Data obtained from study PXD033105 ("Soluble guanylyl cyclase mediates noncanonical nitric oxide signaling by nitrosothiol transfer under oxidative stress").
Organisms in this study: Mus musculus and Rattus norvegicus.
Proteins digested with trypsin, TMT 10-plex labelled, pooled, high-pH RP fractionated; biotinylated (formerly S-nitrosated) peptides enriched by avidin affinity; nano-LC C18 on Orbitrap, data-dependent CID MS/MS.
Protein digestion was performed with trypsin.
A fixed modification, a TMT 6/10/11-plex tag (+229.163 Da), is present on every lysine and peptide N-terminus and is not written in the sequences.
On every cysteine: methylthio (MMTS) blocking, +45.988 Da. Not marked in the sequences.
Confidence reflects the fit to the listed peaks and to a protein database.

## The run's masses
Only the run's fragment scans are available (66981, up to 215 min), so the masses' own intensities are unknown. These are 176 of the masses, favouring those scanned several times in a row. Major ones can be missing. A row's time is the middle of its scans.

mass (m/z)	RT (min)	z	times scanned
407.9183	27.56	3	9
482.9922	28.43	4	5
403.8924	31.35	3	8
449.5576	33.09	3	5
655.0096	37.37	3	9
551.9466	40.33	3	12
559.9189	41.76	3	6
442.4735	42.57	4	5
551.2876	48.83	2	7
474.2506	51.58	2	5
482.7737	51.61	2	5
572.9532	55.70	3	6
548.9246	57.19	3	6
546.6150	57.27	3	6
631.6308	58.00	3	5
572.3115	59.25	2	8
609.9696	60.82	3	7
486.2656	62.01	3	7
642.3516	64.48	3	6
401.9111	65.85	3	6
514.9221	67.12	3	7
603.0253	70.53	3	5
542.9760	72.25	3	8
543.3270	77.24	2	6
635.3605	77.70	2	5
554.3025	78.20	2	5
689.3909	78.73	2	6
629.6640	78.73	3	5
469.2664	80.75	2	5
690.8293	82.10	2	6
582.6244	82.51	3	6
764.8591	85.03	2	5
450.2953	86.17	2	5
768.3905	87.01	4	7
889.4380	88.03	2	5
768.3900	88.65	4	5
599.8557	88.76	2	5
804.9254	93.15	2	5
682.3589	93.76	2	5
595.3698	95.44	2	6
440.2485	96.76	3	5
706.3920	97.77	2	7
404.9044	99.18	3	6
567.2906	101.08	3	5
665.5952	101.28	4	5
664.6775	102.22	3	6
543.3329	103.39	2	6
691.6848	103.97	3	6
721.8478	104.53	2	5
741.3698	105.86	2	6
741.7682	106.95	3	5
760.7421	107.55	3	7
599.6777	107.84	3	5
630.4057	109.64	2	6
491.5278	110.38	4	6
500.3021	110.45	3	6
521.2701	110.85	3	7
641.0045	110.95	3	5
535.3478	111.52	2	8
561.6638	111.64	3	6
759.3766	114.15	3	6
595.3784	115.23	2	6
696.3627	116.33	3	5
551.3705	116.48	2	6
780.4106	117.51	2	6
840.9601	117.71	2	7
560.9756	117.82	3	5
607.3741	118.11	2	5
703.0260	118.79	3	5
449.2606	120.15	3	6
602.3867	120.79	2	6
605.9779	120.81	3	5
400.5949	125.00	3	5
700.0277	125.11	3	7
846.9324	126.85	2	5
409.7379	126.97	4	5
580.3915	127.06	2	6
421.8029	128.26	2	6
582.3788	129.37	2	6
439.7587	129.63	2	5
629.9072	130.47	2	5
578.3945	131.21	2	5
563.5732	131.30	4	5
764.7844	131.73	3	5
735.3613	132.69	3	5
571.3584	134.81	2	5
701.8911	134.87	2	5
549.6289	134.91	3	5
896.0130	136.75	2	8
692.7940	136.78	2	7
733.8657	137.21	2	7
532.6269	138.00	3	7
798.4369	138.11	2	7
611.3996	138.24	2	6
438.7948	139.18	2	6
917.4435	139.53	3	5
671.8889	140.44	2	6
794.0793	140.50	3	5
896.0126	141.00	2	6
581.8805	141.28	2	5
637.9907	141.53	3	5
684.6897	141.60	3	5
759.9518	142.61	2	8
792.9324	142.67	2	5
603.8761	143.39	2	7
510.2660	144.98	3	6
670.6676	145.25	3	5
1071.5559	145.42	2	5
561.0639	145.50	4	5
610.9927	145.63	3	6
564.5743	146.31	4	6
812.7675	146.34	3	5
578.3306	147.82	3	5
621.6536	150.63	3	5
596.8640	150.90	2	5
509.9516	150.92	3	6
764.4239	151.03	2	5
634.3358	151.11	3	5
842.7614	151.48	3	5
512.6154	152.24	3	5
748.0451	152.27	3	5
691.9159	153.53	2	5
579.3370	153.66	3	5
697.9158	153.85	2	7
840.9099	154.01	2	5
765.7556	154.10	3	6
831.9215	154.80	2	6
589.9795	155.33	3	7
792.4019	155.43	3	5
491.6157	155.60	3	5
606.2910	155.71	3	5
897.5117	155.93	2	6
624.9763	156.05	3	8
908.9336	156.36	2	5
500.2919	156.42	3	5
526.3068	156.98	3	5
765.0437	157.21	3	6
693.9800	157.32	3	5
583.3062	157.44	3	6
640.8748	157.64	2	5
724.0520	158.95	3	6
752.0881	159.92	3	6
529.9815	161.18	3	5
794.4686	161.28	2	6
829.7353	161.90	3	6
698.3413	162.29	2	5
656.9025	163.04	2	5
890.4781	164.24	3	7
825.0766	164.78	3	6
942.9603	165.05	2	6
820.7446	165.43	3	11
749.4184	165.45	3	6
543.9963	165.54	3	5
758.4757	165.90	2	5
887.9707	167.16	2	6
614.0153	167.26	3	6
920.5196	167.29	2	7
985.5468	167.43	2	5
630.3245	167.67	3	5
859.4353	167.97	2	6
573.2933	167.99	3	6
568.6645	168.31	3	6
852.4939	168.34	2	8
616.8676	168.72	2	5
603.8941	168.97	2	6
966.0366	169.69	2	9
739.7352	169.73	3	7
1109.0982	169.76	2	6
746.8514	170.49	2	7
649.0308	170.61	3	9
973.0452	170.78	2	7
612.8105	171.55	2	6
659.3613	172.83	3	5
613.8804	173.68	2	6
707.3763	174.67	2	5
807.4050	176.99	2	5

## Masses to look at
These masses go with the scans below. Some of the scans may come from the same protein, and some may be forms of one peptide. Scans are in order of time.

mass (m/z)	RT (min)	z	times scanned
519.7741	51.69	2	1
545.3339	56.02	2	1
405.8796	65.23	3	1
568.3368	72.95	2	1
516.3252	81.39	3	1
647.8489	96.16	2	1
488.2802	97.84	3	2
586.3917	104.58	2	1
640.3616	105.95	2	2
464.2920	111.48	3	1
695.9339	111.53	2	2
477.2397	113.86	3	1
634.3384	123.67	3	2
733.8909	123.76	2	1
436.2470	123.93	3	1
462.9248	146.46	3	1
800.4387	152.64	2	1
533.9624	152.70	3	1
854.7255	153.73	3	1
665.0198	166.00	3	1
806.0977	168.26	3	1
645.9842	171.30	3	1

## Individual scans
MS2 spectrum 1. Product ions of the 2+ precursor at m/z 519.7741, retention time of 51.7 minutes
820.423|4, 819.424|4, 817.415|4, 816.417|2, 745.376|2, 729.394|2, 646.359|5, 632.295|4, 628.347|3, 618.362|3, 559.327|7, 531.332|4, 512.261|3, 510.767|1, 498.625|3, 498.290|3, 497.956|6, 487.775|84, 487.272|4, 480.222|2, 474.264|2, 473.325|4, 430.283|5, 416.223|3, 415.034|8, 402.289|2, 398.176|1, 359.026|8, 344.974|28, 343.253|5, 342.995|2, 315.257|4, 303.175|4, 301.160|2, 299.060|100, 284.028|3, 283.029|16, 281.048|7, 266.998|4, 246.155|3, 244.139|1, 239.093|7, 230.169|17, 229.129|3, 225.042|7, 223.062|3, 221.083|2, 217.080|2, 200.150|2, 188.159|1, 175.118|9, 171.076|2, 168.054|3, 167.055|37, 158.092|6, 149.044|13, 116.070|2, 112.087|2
Best match: LSESM(ox)AR (highly likely)
Ion assignments:
y1	175.118
y2	246.155
y4	480.222
b1	343.253
b2	430.283
b3	559.327
b4	646.359
y1-17	158.092
y2-17	229.129
y4-64	416.223
y6-64	632.295
b4-18	628.347
b5-64	729.394
a1	315.257
a2	402.289
a3	531.332
a4	618.362
prec-64^2	487.775
prec-18^2	510.767
imm R-17	112.087
intact tag	230.169

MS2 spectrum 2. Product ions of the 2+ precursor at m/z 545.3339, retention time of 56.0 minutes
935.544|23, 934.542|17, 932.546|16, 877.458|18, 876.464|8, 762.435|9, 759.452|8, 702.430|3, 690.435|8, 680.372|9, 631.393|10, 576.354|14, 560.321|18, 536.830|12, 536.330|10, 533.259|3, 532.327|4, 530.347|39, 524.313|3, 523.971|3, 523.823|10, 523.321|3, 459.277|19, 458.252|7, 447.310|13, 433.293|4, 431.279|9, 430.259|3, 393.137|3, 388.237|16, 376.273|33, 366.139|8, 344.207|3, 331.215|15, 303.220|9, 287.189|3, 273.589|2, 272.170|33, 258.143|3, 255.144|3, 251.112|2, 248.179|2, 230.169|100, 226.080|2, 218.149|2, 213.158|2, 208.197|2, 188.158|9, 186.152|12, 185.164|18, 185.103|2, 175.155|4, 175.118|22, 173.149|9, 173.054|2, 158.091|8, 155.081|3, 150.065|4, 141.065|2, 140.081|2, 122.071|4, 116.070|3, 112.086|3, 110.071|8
Best match: TGATPGK (almost certain)
Ion assignments:
y1	376.273
y2	433.293
y3	530.347
y4	631.393
y5	702.430
y6	759.452
b1	331.215
b2	388.237
b3	459.277
b4	560.321
a1	303.220
a3	431.279
a4	532.327
prec-18^2	536.330
intact tag	230.169
prec-18^2 13C	536.830

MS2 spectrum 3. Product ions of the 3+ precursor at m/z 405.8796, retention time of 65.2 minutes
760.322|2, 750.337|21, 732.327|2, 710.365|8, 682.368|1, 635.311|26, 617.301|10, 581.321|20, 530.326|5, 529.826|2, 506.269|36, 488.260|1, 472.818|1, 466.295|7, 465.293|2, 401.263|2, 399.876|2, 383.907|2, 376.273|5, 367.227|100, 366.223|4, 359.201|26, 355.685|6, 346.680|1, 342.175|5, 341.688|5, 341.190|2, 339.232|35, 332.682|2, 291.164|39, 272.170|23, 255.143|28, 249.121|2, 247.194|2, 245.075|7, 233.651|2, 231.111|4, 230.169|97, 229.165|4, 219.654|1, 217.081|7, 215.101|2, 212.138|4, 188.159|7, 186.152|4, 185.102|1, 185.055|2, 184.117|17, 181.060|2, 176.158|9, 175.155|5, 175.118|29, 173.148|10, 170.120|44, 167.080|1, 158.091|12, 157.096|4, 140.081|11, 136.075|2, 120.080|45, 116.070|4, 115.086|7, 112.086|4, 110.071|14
Best match: HVDEFSPR (almost certain)
Ion assignments:
y1	175.118
y2	272.170
y3	359.201
y4	506.269
y5	635.311
y6	750.337
b1	367.227
b1^2	184.117
b2	466.295
b2^2	233.651
b3	581.321
b3^2	291.164
b4	710.365
b4^2	355.685
y1-17	158.091
y2-17	255.143
y3-18	341.190
y3-17	342.175
y4-18	488.260
y5-18	617.301
y6-18	732.327
b4-18^2	346.680
a1	339.232
a4	682.368
prec-18^3	399.876
internal-VD	215.101
internal-DE-28	217.081
internal-DE	245.075
imm H	110.071
imm R-17	112.086
imm F	120.080
intact tag	230.169

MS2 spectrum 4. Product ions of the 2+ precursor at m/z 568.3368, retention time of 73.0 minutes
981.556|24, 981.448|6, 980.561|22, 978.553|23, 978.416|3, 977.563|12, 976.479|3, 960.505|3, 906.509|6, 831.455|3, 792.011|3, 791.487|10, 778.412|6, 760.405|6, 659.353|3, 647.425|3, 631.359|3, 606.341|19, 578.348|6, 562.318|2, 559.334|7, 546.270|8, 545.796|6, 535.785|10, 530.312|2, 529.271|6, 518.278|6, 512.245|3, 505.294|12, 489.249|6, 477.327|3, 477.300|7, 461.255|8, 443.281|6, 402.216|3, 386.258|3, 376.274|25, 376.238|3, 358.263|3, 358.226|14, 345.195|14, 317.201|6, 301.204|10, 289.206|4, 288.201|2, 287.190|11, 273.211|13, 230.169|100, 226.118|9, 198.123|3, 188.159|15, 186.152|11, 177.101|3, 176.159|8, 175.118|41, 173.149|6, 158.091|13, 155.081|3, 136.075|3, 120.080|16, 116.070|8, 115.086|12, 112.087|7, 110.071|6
Best match: DGSGITK (almost certain)
Ion assignments:
y1	376.274
y2	477.327
y4	647.425
y6	791.487
b1	345.195
b2	402.216
b3	489.249
b4	546.270
b5	659.353
b6	760.405
y1-18	358.263
a1	317.201
a3	461.255
a4	518.278
a5	631.359
prec-18^2	559.334
intact tag	230.169

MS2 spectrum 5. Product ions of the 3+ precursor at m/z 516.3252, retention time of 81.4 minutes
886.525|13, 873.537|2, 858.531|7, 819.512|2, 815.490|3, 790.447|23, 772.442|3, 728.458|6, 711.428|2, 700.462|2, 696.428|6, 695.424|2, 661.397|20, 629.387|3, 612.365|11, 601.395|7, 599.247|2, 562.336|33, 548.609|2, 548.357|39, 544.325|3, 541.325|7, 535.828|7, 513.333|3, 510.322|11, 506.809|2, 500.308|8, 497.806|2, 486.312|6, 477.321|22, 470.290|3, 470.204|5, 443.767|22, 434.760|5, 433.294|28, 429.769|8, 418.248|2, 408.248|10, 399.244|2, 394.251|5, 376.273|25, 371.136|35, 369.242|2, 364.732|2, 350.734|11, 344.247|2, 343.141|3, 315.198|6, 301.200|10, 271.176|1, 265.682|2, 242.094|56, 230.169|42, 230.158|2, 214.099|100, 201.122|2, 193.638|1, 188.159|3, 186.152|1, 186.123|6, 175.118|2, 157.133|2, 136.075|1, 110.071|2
Best match: RTAAVSAIATK (almost certain)
Ion assignments:
y1	376.273
y2	477.321
y3	548.357
y6	819.512
b1^2	193.638
b4	629.387
b4^2	315.198
b5	728.458
b5^2	364.732
b6	815.490
b6^2	408.248
b7	886.525
b7^2	443.767
b8^2	500.308
b9^2	535.828
y2-18^2	230.158
b2-17	470.290
b3-17	541.325
b4-17	612.365
b5-17	711.428
b6-18^2	399.244
b7-18^2	434.760
a4	601.395
a5	700.462
a7	858.531
prec-18^3	510.322
intact tag	230.169

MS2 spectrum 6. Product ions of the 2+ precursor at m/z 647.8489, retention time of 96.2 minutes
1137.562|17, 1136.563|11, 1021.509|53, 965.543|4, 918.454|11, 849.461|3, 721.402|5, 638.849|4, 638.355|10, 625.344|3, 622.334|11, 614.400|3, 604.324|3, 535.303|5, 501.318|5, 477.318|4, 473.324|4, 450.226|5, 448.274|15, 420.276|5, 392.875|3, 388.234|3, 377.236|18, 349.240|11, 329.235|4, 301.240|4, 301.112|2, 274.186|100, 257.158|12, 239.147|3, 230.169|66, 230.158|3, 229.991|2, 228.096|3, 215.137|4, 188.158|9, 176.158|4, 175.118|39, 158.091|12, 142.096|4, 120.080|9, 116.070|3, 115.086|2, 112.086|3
Best match: FASSVQGDVR (almost certain)
Ion assignments:
y1	175.118
y2	274.186
y9	918.454
b1	377.236
b2	448.274
b3	535.303
b4	622.334
b5	721.402
b6	849.461
b8	1021.509
y1-17	158.091
y2-17	257.158
b4-18	604.324
a1	349.240
a2	420.276
prec-18^2	638.849
internal-QGD	301.112
imm R-17	112.086
imm F	120.080
intact tag	230.169

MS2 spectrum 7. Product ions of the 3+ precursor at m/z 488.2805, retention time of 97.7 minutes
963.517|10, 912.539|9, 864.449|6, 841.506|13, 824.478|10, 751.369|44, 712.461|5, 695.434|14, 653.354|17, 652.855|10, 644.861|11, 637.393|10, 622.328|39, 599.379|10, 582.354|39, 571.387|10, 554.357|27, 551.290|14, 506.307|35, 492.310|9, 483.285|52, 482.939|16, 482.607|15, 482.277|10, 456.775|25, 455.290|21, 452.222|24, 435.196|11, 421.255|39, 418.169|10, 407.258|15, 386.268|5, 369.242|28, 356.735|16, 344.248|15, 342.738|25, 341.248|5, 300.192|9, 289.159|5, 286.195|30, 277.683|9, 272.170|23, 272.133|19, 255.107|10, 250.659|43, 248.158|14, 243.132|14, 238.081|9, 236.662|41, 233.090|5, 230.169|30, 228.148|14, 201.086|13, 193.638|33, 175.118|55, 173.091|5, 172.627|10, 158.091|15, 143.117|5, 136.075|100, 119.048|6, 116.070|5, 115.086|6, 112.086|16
Best match: RNVIEAVYNR (almost certain)
Ion assignments:
y1	175.118
y2	289.159
y3	452.222
y4	551.290
y5	622.328
y6	751.369
y7	864.449
y8	963.517
b1	386.268
b1^2	193.638
b2^2	250.659
b3	599.379
b3^2	300.192
b4	712.461
b4^2	356.735
b5	841.506
b5^2	421.255
b6	912.539
b6^2	456.775
b7^2	506.307
b9^2	644.861
y1-17	158.091
y2-17	272.133
y3-17	435.196
b2-17	483.285
b3-17	582.354
b4-17	695.434
b5-17	824.478
a3	571.387
prec-18^3	482.277
prec-17^3	482.607
internal-EA-28	173.091
internal-EA	201.086
internal-IE	243.132
imm R-17	112.086
imm Y	136.075
intact tag	230.169
prec-17^3 13C	482.939

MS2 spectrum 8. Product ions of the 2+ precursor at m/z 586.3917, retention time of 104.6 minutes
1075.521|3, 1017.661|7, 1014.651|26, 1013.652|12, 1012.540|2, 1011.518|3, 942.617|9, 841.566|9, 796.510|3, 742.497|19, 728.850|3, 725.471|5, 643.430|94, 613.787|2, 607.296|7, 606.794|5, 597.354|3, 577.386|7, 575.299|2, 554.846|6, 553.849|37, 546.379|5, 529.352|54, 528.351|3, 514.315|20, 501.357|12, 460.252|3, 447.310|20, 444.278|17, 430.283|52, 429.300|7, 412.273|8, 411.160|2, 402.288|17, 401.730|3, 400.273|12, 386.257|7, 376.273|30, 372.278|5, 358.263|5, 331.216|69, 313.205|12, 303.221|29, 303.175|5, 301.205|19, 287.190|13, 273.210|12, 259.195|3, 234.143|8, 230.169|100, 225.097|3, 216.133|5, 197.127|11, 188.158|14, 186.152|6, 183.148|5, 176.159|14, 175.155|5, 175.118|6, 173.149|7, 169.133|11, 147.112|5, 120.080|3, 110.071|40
Best match: TVVPVAK (almost certain)
Ion assignments:
y1	376.273
y2	447.310
y3	546.379
y4	643.430
y5	742.497
y6	841.566
b1	331.216
b2	430.283
b3	529.352
b5	725.471
b6	796.510
y1-18	358.263
y2-18	429.300
b2-18	412.273
a1	303.221
a2	402.288
a3	501.357
prec-18^2	577.386
internal-VP-28	169.133
internal-VP	197.127
intact tag	230.169

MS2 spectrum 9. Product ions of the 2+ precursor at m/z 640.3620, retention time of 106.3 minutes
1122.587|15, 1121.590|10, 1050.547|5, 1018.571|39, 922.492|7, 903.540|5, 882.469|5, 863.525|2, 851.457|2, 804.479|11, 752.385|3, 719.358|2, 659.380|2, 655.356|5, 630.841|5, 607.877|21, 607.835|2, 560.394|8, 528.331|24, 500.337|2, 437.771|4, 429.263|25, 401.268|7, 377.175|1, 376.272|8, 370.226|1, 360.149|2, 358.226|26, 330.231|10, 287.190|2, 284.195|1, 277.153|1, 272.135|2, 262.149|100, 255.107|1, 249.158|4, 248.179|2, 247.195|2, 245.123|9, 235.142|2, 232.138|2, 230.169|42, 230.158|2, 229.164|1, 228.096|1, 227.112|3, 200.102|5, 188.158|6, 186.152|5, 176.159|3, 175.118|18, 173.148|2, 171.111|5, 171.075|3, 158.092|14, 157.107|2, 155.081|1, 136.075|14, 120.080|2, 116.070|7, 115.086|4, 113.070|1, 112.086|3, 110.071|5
Best match: QAVLYVDSR (almost certain)
Ion assignments:
y1	175.118
y2	262.149
y3	377.175
y6	752.385
y7	851.457
y8	922.492
b1	358.226
b2	429.263
b3	528.331
b5	804.479
b6	903.540
b7	1018.571
y1-18	157.107
y1-17	158.092
y2-17	245.123
y3-17	360.149
a1	330.231
a2	401.268
a3	500.337
internal-AV	171.111
internal-LY-28	249.158
internal-LY	277.153
internal-AVL	284.195
imm R-17	112.086
imm Y	136.075
intact tag	230.169

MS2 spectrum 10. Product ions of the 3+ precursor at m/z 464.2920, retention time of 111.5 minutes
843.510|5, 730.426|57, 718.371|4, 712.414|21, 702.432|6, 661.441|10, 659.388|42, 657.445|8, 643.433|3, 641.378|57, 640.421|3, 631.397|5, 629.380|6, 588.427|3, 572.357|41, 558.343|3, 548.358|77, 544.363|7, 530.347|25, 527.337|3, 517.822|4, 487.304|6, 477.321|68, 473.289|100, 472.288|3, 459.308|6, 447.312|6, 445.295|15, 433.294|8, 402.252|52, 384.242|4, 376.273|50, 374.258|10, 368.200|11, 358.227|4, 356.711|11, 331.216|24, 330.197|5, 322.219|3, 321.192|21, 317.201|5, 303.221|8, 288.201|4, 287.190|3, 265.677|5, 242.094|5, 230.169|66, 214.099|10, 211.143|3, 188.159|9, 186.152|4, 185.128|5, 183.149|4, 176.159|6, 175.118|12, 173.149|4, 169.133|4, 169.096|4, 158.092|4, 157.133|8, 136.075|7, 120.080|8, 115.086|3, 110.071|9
Relative to scan 5, the neutral mass is about 156.10 Da lighter. Recurring here: scan 5's y1, y2 and y3. Shifted by that mass: scan 5's b4 to 473.289 (b3 here), b5 to 572.357 (b4 here), b6 to 659.388 (b5 here), b7 to 730.426 (b6 here).
Best match: TAAVSAIATK (almost certain)
Ion assignments:
y1	376.273
y2	477.321
y3	548.358
y4	661.441
b1	331.216
b2	402.252
b3	473.289
b4	572.357
b5	659.388
b6	730.426
b7	843.510
y2-18	459.308
y3-18	530.347
y3-18^2	265.677
y4-18	643.433
y4-18^2	322.219
y5-17^2	358.227
b2-18	384.242
b5-18	641.378
b6-18	712.414
a1	303.221
a2	374.258
a3	445.295
a4	544.363
a5	631.397
a6	702.432
internal-AI-28	157.133
internal-AI	185.128
intact tag	230.169

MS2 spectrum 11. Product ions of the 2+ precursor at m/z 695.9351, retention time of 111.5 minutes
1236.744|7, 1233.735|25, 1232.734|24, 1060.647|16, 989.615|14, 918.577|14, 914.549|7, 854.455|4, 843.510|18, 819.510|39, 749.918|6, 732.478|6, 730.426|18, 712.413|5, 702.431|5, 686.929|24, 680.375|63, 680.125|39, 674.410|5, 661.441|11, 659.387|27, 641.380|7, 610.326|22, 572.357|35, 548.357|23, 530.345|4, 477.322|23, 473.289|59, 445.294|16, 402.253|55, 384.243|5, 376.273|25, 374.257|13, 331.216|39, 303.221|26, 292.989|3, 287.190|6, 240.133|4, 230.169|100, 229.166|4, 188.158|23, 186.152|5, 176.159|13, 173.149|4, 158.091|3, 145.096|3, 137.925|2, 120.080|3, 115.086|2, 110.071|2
The same neutral mass as scan 10, at another charge and at about the same time. Recurring here: scan 10's b4, b5, b6, b7, y1, y2, y3 and y4.
Best match: TAAVSAIATK (almost certain)
Ion assignments:
y1	376.273
y2	477.322
y3	548.357
y4	661.441
y5	732.478
y6	819.510
y7	918.577
y8	989.615
y9	1060.647
b1	331.216
b2	402.253
b3	473.289
b4	572.357
b5	659.387
b6	730.426
b7	843.510
b8	914.549
y3-18	530.345
b2-18	384.243
b5-18	641.380
b6-18	712.413
a1	303.221
a2	374.257
a3	445.294
a6	702.431
prec-18^2	686.929
intact tag	230.169

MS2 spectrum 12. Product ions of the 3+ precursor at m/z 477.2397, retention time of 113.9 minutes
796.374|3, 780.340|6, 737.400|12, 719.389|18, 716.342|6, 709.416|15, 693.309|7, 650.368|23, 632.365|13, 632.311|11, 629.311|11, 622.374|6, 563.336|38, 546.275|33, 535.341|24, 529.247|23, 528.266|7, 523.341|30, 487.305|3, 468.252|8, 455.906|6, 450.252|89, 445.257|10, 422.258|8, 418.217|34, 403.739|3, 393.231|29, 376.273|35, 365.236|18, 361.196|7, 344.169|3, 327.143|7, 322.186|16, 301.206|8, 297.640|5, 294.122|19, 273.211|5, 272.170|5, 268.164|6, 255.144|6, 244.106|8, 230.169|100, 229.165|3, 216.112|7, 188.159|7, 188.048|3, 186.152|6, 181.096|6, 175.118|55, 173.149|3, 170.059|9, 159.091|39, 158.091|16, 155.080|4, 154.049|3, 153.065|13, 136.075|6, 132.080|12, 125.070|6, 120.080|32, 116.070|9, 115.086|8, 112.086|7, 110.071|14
Best match: YGLSSM(ox)QGWR (almost certain)
Ion assignments:
y1	175.118
y2	361.196
y3	418.217
y4	546.275
y5	693.309
y6	780.340
b1	393.231
b2	450.252
b3	563.336
b4	650.368
b5	737.400
y1-17	158.091
y2-17	344.169
y4-18	528.266
y4-17	529.247
y5-64	629.311
y6-64	716.342
b5-18	719.389
a1	365.236
a2	422.258
a3	535.341
a4	622.374
prec-64^3	455.906
internal-GW-28	216.112
internal-GW	244.106
imm R-17	112.086
imm Y	136.075
imm W	159.091
intact tag	230.169

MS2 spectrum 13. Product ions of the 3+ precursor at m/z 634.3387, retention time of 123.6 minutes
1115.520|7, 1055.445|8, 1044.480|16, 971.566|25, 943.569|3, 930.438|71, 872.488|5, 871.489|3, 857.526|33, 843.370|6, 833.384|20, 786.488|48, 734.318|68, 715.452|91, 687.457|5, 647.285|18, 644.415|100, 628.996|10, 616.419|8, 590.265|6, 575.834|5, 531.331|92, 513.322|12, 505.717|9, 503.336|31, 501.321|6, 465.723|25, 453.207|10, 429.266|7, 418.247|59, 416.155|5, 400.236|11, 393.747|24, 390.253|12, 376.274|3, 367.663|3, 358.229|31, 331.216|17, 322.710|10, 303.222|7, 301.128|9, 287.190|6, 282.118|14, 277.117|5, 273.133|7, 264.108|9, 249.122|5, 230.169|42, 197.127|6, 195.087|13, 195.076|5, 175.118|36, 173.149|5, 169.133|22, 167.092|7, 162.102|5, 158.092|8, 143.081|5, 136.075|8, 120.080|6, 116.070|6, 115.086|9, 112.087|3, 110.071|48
Best match: TSILAAANPVSGHYDR (almost certain)
Ion assignments:
y1	175.118
y3	453.207
y4	590.265
y5	647.285
y6	734.318
y6^2	367.663
y7	833.384
y8	930.438
y8^2	465.723
y9	1044.480
y10	1115.520
b1	331.216
b2	418.247
b3	531.331
b4	644.415
b5	715.452
b6	786.488
b7	857.526
b8	971.566
y1-17	158.092
b2-18	400.236
b3-18	513.322
a1	303.222
a2	390.253
a3	503.336
a4	616.419
a5	687.457
a8	943.569
internal-AA-28	115.086
internal-AA	143.081
internal-GH-28	167.092
internal-PV-28	169.133
internal-GH	195.087
internal-PV	197.127
internal-SGH-18	264.108
internal-HY-28	273.133
internal-SGH	282.118
internal-HY	301.128
internal-HYD	416.155
imm H	110.071
imm R-17	112.087
imm Y	136.075
intact tag	230.169

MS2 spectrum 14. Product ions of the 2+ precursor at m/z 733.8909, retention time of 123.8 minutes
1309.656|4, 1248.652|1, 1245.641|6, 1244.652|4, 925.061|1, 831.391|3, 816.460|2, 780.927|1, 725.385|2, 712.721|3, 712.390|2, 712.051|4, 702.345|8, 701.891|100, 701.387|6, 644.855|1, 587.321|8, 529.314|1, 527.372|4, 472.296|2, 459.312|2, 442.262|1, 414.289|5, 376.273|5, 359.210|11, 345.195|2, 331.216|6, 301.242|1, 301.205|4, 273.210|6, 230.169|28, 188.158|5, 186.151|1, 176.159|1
Best match: ELDDELM(ox)K (almost certain)
Ion assignments:
y1	376.273
b1	359.210
b2	472.296
b3	587.321
b4	702.345
b5	831.391
y2-64	459.312
y5-64	816.460
a1	331.216
prec-64^2	701.891
intact tag	230.169

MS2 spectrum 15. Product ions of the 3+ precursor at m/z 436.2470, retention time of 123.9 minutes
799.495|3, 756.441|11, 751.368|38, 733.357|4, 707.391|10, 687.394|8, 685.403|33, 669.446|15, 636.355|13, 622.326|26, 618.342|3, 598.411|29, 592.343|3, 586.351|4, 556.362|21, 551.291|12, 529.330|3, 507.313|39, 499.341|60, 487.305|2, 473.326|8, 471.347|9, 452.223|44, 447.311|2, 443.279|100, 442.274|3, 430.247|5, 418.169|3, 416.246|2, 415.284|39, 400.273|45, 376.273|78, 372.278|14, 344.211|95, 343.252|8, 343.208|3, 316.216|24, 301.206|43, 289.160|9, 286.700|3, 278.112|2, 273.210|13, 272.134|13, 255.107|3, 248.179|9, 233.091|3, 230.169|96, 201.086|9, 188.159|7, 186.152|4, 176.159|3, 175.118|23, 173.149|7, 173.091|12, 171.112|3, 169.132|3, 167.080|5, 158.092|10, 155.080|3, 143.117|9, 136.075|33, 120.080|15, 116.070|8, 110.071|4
Relative to scan 7, this peptide measures about 156.10 Da lighter. The peaks in common include scan 7's y1, y2, y3, y4, y5 and y6. Moved by the same mass: that scan's b3 to 443.279 (b2 here), b4 to 556.362 (b3 here), b5 to 685.403 (b4 here), b6 to 756.441 (b5 here).
Best match: NVIEAVYNR (almost certain)
Ion assignments:
y1	175.118
y2	289.160
y3	452.223
y4	551.291
y5	622.326
y6	751.368
b1	344.211
b2	443.279
b3	556.362
b4	685.403
b5	756.441
y1-17	158.092
y2-17	272.134
y6-18	733.357
a1	316.216
a2	415.284
prec-18^3	430.247
internal-AV-28	143.117
internal-AV	171.112
internal-EA-28	173.091
internal-EA	201.086
internal-YN	278.112
imm Y	136.075
intact tag	230.169

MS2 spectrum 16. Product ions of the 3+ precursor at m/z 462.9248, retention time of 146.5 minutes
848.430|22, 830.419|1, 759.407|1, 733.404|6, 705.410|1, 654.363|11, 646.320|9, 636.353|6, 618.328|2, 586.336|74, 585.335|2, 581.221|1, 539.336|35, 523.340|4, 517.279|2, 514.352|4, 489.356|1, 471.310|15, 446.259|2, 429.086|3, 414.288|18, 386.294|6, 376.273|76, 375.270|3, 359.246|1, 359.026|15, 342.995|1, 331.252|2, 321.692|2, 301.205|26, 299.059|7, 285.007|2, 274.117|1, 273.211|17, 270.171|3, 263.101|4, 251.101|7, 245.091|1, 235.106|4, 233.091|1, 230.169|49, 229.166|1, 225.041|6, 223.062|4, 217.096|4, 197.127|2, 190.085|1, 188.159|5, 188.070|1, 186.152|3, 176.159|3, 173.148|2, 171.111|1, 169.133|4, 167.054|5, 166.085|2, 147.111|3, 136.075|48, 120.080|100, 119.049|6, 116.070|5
Best match: ALGDFDYK (almost certain)
Ion assignments:
y1	376.273
y2	539.336
y2^2	270.171
y3	654.363
b1	301.205
b2	414.288
b3	471.310
b4	586.336
b5	733.404
b6	848.430
y1-17	359.246
y3-18	636.353
b6-18	830.419
a1	273.211
a2	386.294
a5	705.410
internal-LG	171.111
internal-DF-28	235.106
internal-DF	263.101
imm F	120.080
imm Y	136.075
intact tag	230.169

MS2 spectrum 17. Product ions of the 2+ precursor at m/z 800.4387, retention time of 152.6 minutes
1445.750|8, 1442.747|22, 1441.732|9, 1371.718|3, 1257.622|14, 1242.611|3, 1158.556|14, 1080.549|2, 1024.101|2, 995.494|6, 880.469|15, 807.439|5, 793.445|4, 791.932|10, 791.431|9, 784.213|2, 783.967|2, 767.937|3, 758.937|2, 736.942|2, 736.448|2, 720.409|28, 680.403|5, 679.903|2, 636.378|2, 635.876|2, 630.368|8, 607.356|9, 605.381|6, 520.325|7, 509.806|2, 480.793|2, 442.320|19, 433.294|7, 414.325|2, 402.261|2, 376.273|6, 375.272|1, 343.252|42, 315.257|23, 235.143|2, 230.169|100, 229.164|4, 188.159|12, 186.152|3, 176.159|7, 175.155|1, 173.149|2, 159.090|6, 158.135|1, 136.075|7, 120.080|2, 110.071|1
Best match: LVYDSWSSGK (almost certain)
Ion assignments:
y1	376.273
y2	433.294
y3	520.325
y4	607.356
y6	880.469
y7	995.494
y8	1158.556
y9	1257.622
b1	343.252
b2	442.320
b3	605.381
b4	720.409
b5	807.439
b7	1080.549
a1	315.257
a2	414.325
prec-18^2	791.431
imm Y	136.075
imm W	159.090
intact tag	230.169
prec-18^2 13C	791.932

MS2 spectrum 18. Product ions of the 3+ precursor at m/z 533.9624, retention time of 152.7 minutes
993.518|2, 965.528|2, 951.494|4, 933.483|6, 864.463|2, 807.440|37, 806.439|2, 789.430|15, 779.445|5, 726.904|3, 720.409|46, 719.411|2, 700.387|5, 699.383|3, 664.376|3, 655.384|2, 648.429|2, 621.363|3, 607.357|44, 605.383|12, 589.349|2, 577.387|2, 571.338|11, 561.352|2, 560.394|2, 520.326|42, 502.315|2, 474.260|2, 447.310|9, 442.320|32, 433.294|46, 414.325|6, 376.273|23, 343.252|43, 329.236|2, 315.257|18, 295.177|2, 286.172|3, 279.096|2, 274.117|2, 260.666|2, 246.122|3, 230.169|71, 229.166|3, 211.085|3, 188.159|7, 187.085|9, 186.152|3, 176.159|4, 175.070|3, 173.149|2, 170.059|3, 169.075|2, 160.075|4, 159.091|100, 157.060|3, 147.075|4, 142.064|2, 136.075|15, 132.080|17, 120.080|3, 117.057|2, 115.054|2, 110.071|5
The same neutral mass as scan 17, in a different charge state and at about the same time. Recurring here: that scan's b2, b3, b4, b5, y1, y2, y3 and y4.
Best match: LVYDSWSSGK (almost certain)
Ion assignments:
y1	376.273
y2	433.294
y3	520.326
y3^2	260.666
y4	607.357
b1	343.252
b2	442.320
b3	605.383
b4	720.409
b5	807.440
b6	993.518
y3-18	502.315
y4-18	589.349
y4-18^2	295.177
b5-18	789.430
a1	315.257
a2	414.325
a3	577.387
a5	779.445
a6	965.528
internal-SS-28	147.075
internal-SS-18	157.060
internal-SS	175.070
internal-SW-28	246.122
internal-SW	274.117
internal-YD	279.096
imm Y	136.075
imm W	159.091
intact tag	230.169

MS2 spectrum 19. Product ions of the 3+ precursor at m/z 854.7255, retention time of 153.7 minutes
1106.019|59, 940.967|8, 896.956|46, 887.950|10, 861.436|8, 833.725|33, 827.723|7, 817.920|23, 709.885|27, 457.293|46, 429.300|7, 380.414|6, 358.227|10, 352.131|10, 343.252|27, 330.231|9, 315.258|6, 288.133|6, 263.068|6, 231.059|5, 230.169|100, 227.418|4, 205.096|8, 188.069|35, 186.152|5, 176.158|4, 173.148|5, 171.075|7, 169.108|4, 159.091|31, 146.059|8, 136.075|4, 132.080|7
Best match: LNPYKNDDTDSASTDDM(ox)W (highly likely)
Ion assignments:
y1	205.096
y2	352.131
b1	343.252
b2	457.293
b8^2	709.885
b10^2	817.920
b11^2	861.436
b12^2	896.956
b16^2	1106.019
y2-64	288.133
b12-18^2	887.950
a1	315.258
a2	429.300
internal-DD	231.059
internal-DM(ox)	263.068
imm Y	136.075
imm W	159.091
intact tag	230.169

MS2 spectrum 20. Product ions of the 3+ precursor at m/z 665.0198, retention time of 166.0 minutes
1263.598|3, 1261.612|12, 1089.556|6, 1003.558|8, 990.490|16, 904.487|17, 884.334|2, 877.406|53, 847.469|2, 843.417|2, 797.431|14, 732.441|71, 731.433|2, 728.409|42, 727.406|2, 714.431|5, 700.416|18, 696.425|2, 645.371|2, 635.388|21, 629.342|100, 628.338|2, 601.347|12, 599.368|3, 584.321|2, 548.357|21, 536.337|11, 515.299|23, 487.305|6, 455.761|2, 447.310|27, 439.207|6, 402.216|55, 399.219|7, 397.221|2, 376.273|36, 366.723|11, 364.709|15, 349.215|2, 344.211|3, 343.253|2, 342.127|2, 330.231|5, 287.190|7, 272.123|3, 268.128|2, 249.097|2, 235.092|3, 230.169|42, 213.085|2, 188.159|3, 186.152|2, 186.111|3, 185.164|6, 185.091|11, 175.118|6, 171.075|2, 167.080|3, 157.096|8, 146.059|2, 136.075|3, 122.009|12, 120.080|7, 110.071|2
Best match: GDINVCIVGDPSTAK (almost certain)
Ion assignments:
y1	376.273
y2	447.310
y3	548.357
y4	635.388
y5	732.441
y5^2	366.723
y6	847.469
y7	904.487
y8	1003.558
b1	287.190
b2	402.216
b3	515.299
b4	629.342
b5	728.409
b6	877.406
b7	990.490
b8	1089.556
b10	1261.612
y5-18	714.431
a3	487.305
a4	601.347
a5	700.416
internal-VG	157.096
internal-PS-18	167.080
internal-PS	185.091
internal-DP	213.085
internal-VGD	272.123
intact tag	230.169

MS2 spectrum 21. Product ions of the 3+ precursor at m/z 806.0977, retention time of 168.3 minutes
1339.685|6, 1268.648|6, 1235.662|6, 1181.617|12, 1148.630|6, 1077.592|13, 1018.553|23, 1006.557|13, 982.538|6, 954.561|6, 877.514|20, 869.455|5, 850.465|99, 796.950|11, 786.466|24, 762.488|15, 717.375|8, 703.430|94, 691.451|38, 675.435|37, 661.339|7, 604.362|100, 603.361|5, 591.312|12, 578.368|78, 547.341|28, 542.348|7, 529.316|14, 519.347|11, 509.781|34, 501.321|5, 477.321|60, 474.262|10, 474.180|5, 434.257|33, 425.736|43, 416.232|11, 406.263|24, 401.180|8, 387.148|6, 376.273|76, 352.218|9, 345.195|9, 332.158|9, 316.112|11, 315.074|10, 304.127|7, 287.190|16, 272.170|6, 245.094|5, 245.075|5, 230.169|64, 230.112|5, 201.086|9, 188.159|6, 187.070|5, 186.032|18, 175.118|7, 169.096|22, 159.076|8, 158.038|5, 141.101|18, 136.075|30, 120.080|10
Best match: GFLGVM(ox)PAYSAAEDALTTK (almost certain)
Ion assignments:
y1	376.273
y2	477.321
y3	578.368
y4	691.451
y5	762.488
y6	877.514
y7	1006.557
y8	1077.592
y9	1148.630
y10	1235.662
b1	287.190
b2	434.257
b3	547.341
b4	604.362
b5	703.430
b6	850.465
b8	1018.553
b9	1181.617
b10	1268.648
b11	1339.685
b6-64	786.466
b8-64	954.561
a2	406.263
a3	519.347
a5	675.435
internal-PA-28	141.101
internal-SA	159.076
internal-PA	169.096
internal-DA	187.070
internal-AE	201.086
internal-SAA	230.112
internal-ED	245.075
internal-M(ox)P	245.094
internal-AED	316.112
internal-PAY	332.158
internal-AAED	387.148
internal-GVM(ox)P	401.180
imm F	120.080
imm Y	136.075
intact tag	230.169

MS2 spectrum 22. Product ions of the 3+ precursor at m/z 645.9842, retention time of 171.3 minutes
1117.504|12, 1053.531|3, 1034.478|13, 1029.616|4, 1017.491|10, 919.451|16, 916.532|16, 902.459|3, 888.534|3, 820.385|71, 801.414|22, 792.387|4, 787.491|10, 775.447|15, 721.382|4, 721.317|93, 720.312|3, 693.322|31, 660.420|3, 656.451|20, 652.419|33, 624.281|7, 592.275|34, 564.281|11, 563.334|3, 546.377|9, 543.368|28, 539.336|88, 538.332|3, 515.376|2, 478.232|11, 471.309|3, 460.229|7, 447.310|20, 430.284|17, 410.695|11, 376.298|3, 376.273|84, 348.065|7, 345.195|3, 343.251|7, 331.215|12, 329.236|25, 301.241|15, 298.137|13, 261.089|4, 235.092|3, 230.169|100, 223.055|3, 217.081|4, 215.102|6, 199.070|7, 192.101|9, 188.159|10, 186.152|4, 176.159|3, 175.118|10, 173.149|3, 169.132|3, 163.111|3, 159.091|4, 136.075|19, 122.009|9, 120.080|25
Best match: VCNEVVDTCLYK (almost certain)
Ion assignments:
y1	376.273
y2	539.336
y3	652.419
y4	801.414
y5	902.459
y6	1017.491
b1	329.236
b2	478.232
b3	592.275
b4	721.317
b5	820.385
b6	919.451
b7	1034.478
b8-18	1117.504
a1	301.241
a3	564.281
a4	693.322
a5	792.387
internal-DT-18	199.070
internal-VD	215.102
internal-DT	217.081
imm Y	136.075
intact tag	230.169
Further peaks fit a co-eluting peptide: TVLIM(ox)ELINNVAK/3 at m/z 644.72, with b2 430.284, y2 447.310, b3 543.368, y3 546.377, b4 656.451, y4 660.420

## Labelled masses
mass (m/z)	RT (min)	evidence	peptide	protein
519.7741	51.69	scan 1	LSESM(ox)AR	Mcm6
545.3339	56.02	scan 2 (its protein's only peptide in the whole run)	TGATPGK	Leydig cell tumor 10 kDa protein (Q05310) (rests on one peptide)
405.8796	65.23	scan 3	HVDEFSPR	Mcm6
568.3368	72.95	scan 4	DGSGITK	Mcm6
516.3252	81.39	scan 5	RTAAVSAIATK	Crym
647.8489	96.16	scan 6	FASSVQGDVR	Crym
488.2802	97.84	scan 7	RNVIEAVYNR	Ppm1a
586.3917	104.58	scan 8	TVVPVAK	Crym
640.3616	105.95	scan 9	QAVLYVDSR	Crym
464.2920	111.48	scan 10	TAAVSAIATK	Crym
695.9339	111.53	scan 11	TAAVSAIATK	Crym
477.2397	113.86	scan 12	YGLSSM(ox)QGWR	Ppm1a (or a close relative)
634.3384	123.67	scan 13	TSILAAANPVSGHYDR	Mcm6
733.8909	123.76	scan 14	ELDDELM(ox)K	Crym
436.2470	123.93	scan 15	NVIEAVYNR	Ppm1a
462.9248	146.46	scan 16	ALGDFDYK	Ppm1a
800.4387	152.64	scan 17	LVYDSWSSGK	Crym
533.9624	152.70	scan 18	LVYDSWSSGK	Crym
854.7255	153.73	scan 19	LNPYKNDDTDSASTDDM(ox)W	Ppm1a
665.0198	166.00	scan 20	GDINVCIVGDPSTAK	Mcm6
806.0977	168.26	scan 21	GFLGVM(ox)PAYSAAEDALTTK	Crym
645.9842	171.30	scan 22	VCNEVVDTCLYK	Ppm1a

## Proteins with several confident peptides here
- Scans 1, 3, 4, 13 and 20: 5 peptides of DNA replication licensing factor MCM6 (Mcm6, Q62724, Rattus norvegicus). These scans cover residues 74-88, 94-101, 183-198, 291-297 and 313-319 of its 507 residues.
- Scans 5, 6, 8, 9, 10, 11, 14, 17, 18 and 21: 8 peptides of Ketimine reductase mu-crystallin (Crym, Q9QYU4, Rattus norvegicus). These scans cover residues 48-54, 57-75, 118-128, 176-185, 234-250 and 304-313 of its 313 residues.
- Scans 7, 12, 15, 16, 19 and 22: 6 peptides of Protein phosphatase 1A (Ppm1a, P20650, Rattus norvegicus). These scans cover residues 24-33, 196-203, 267-278 and 355-382 of its 382 residues. 1 of the peptides could also come from a close relative.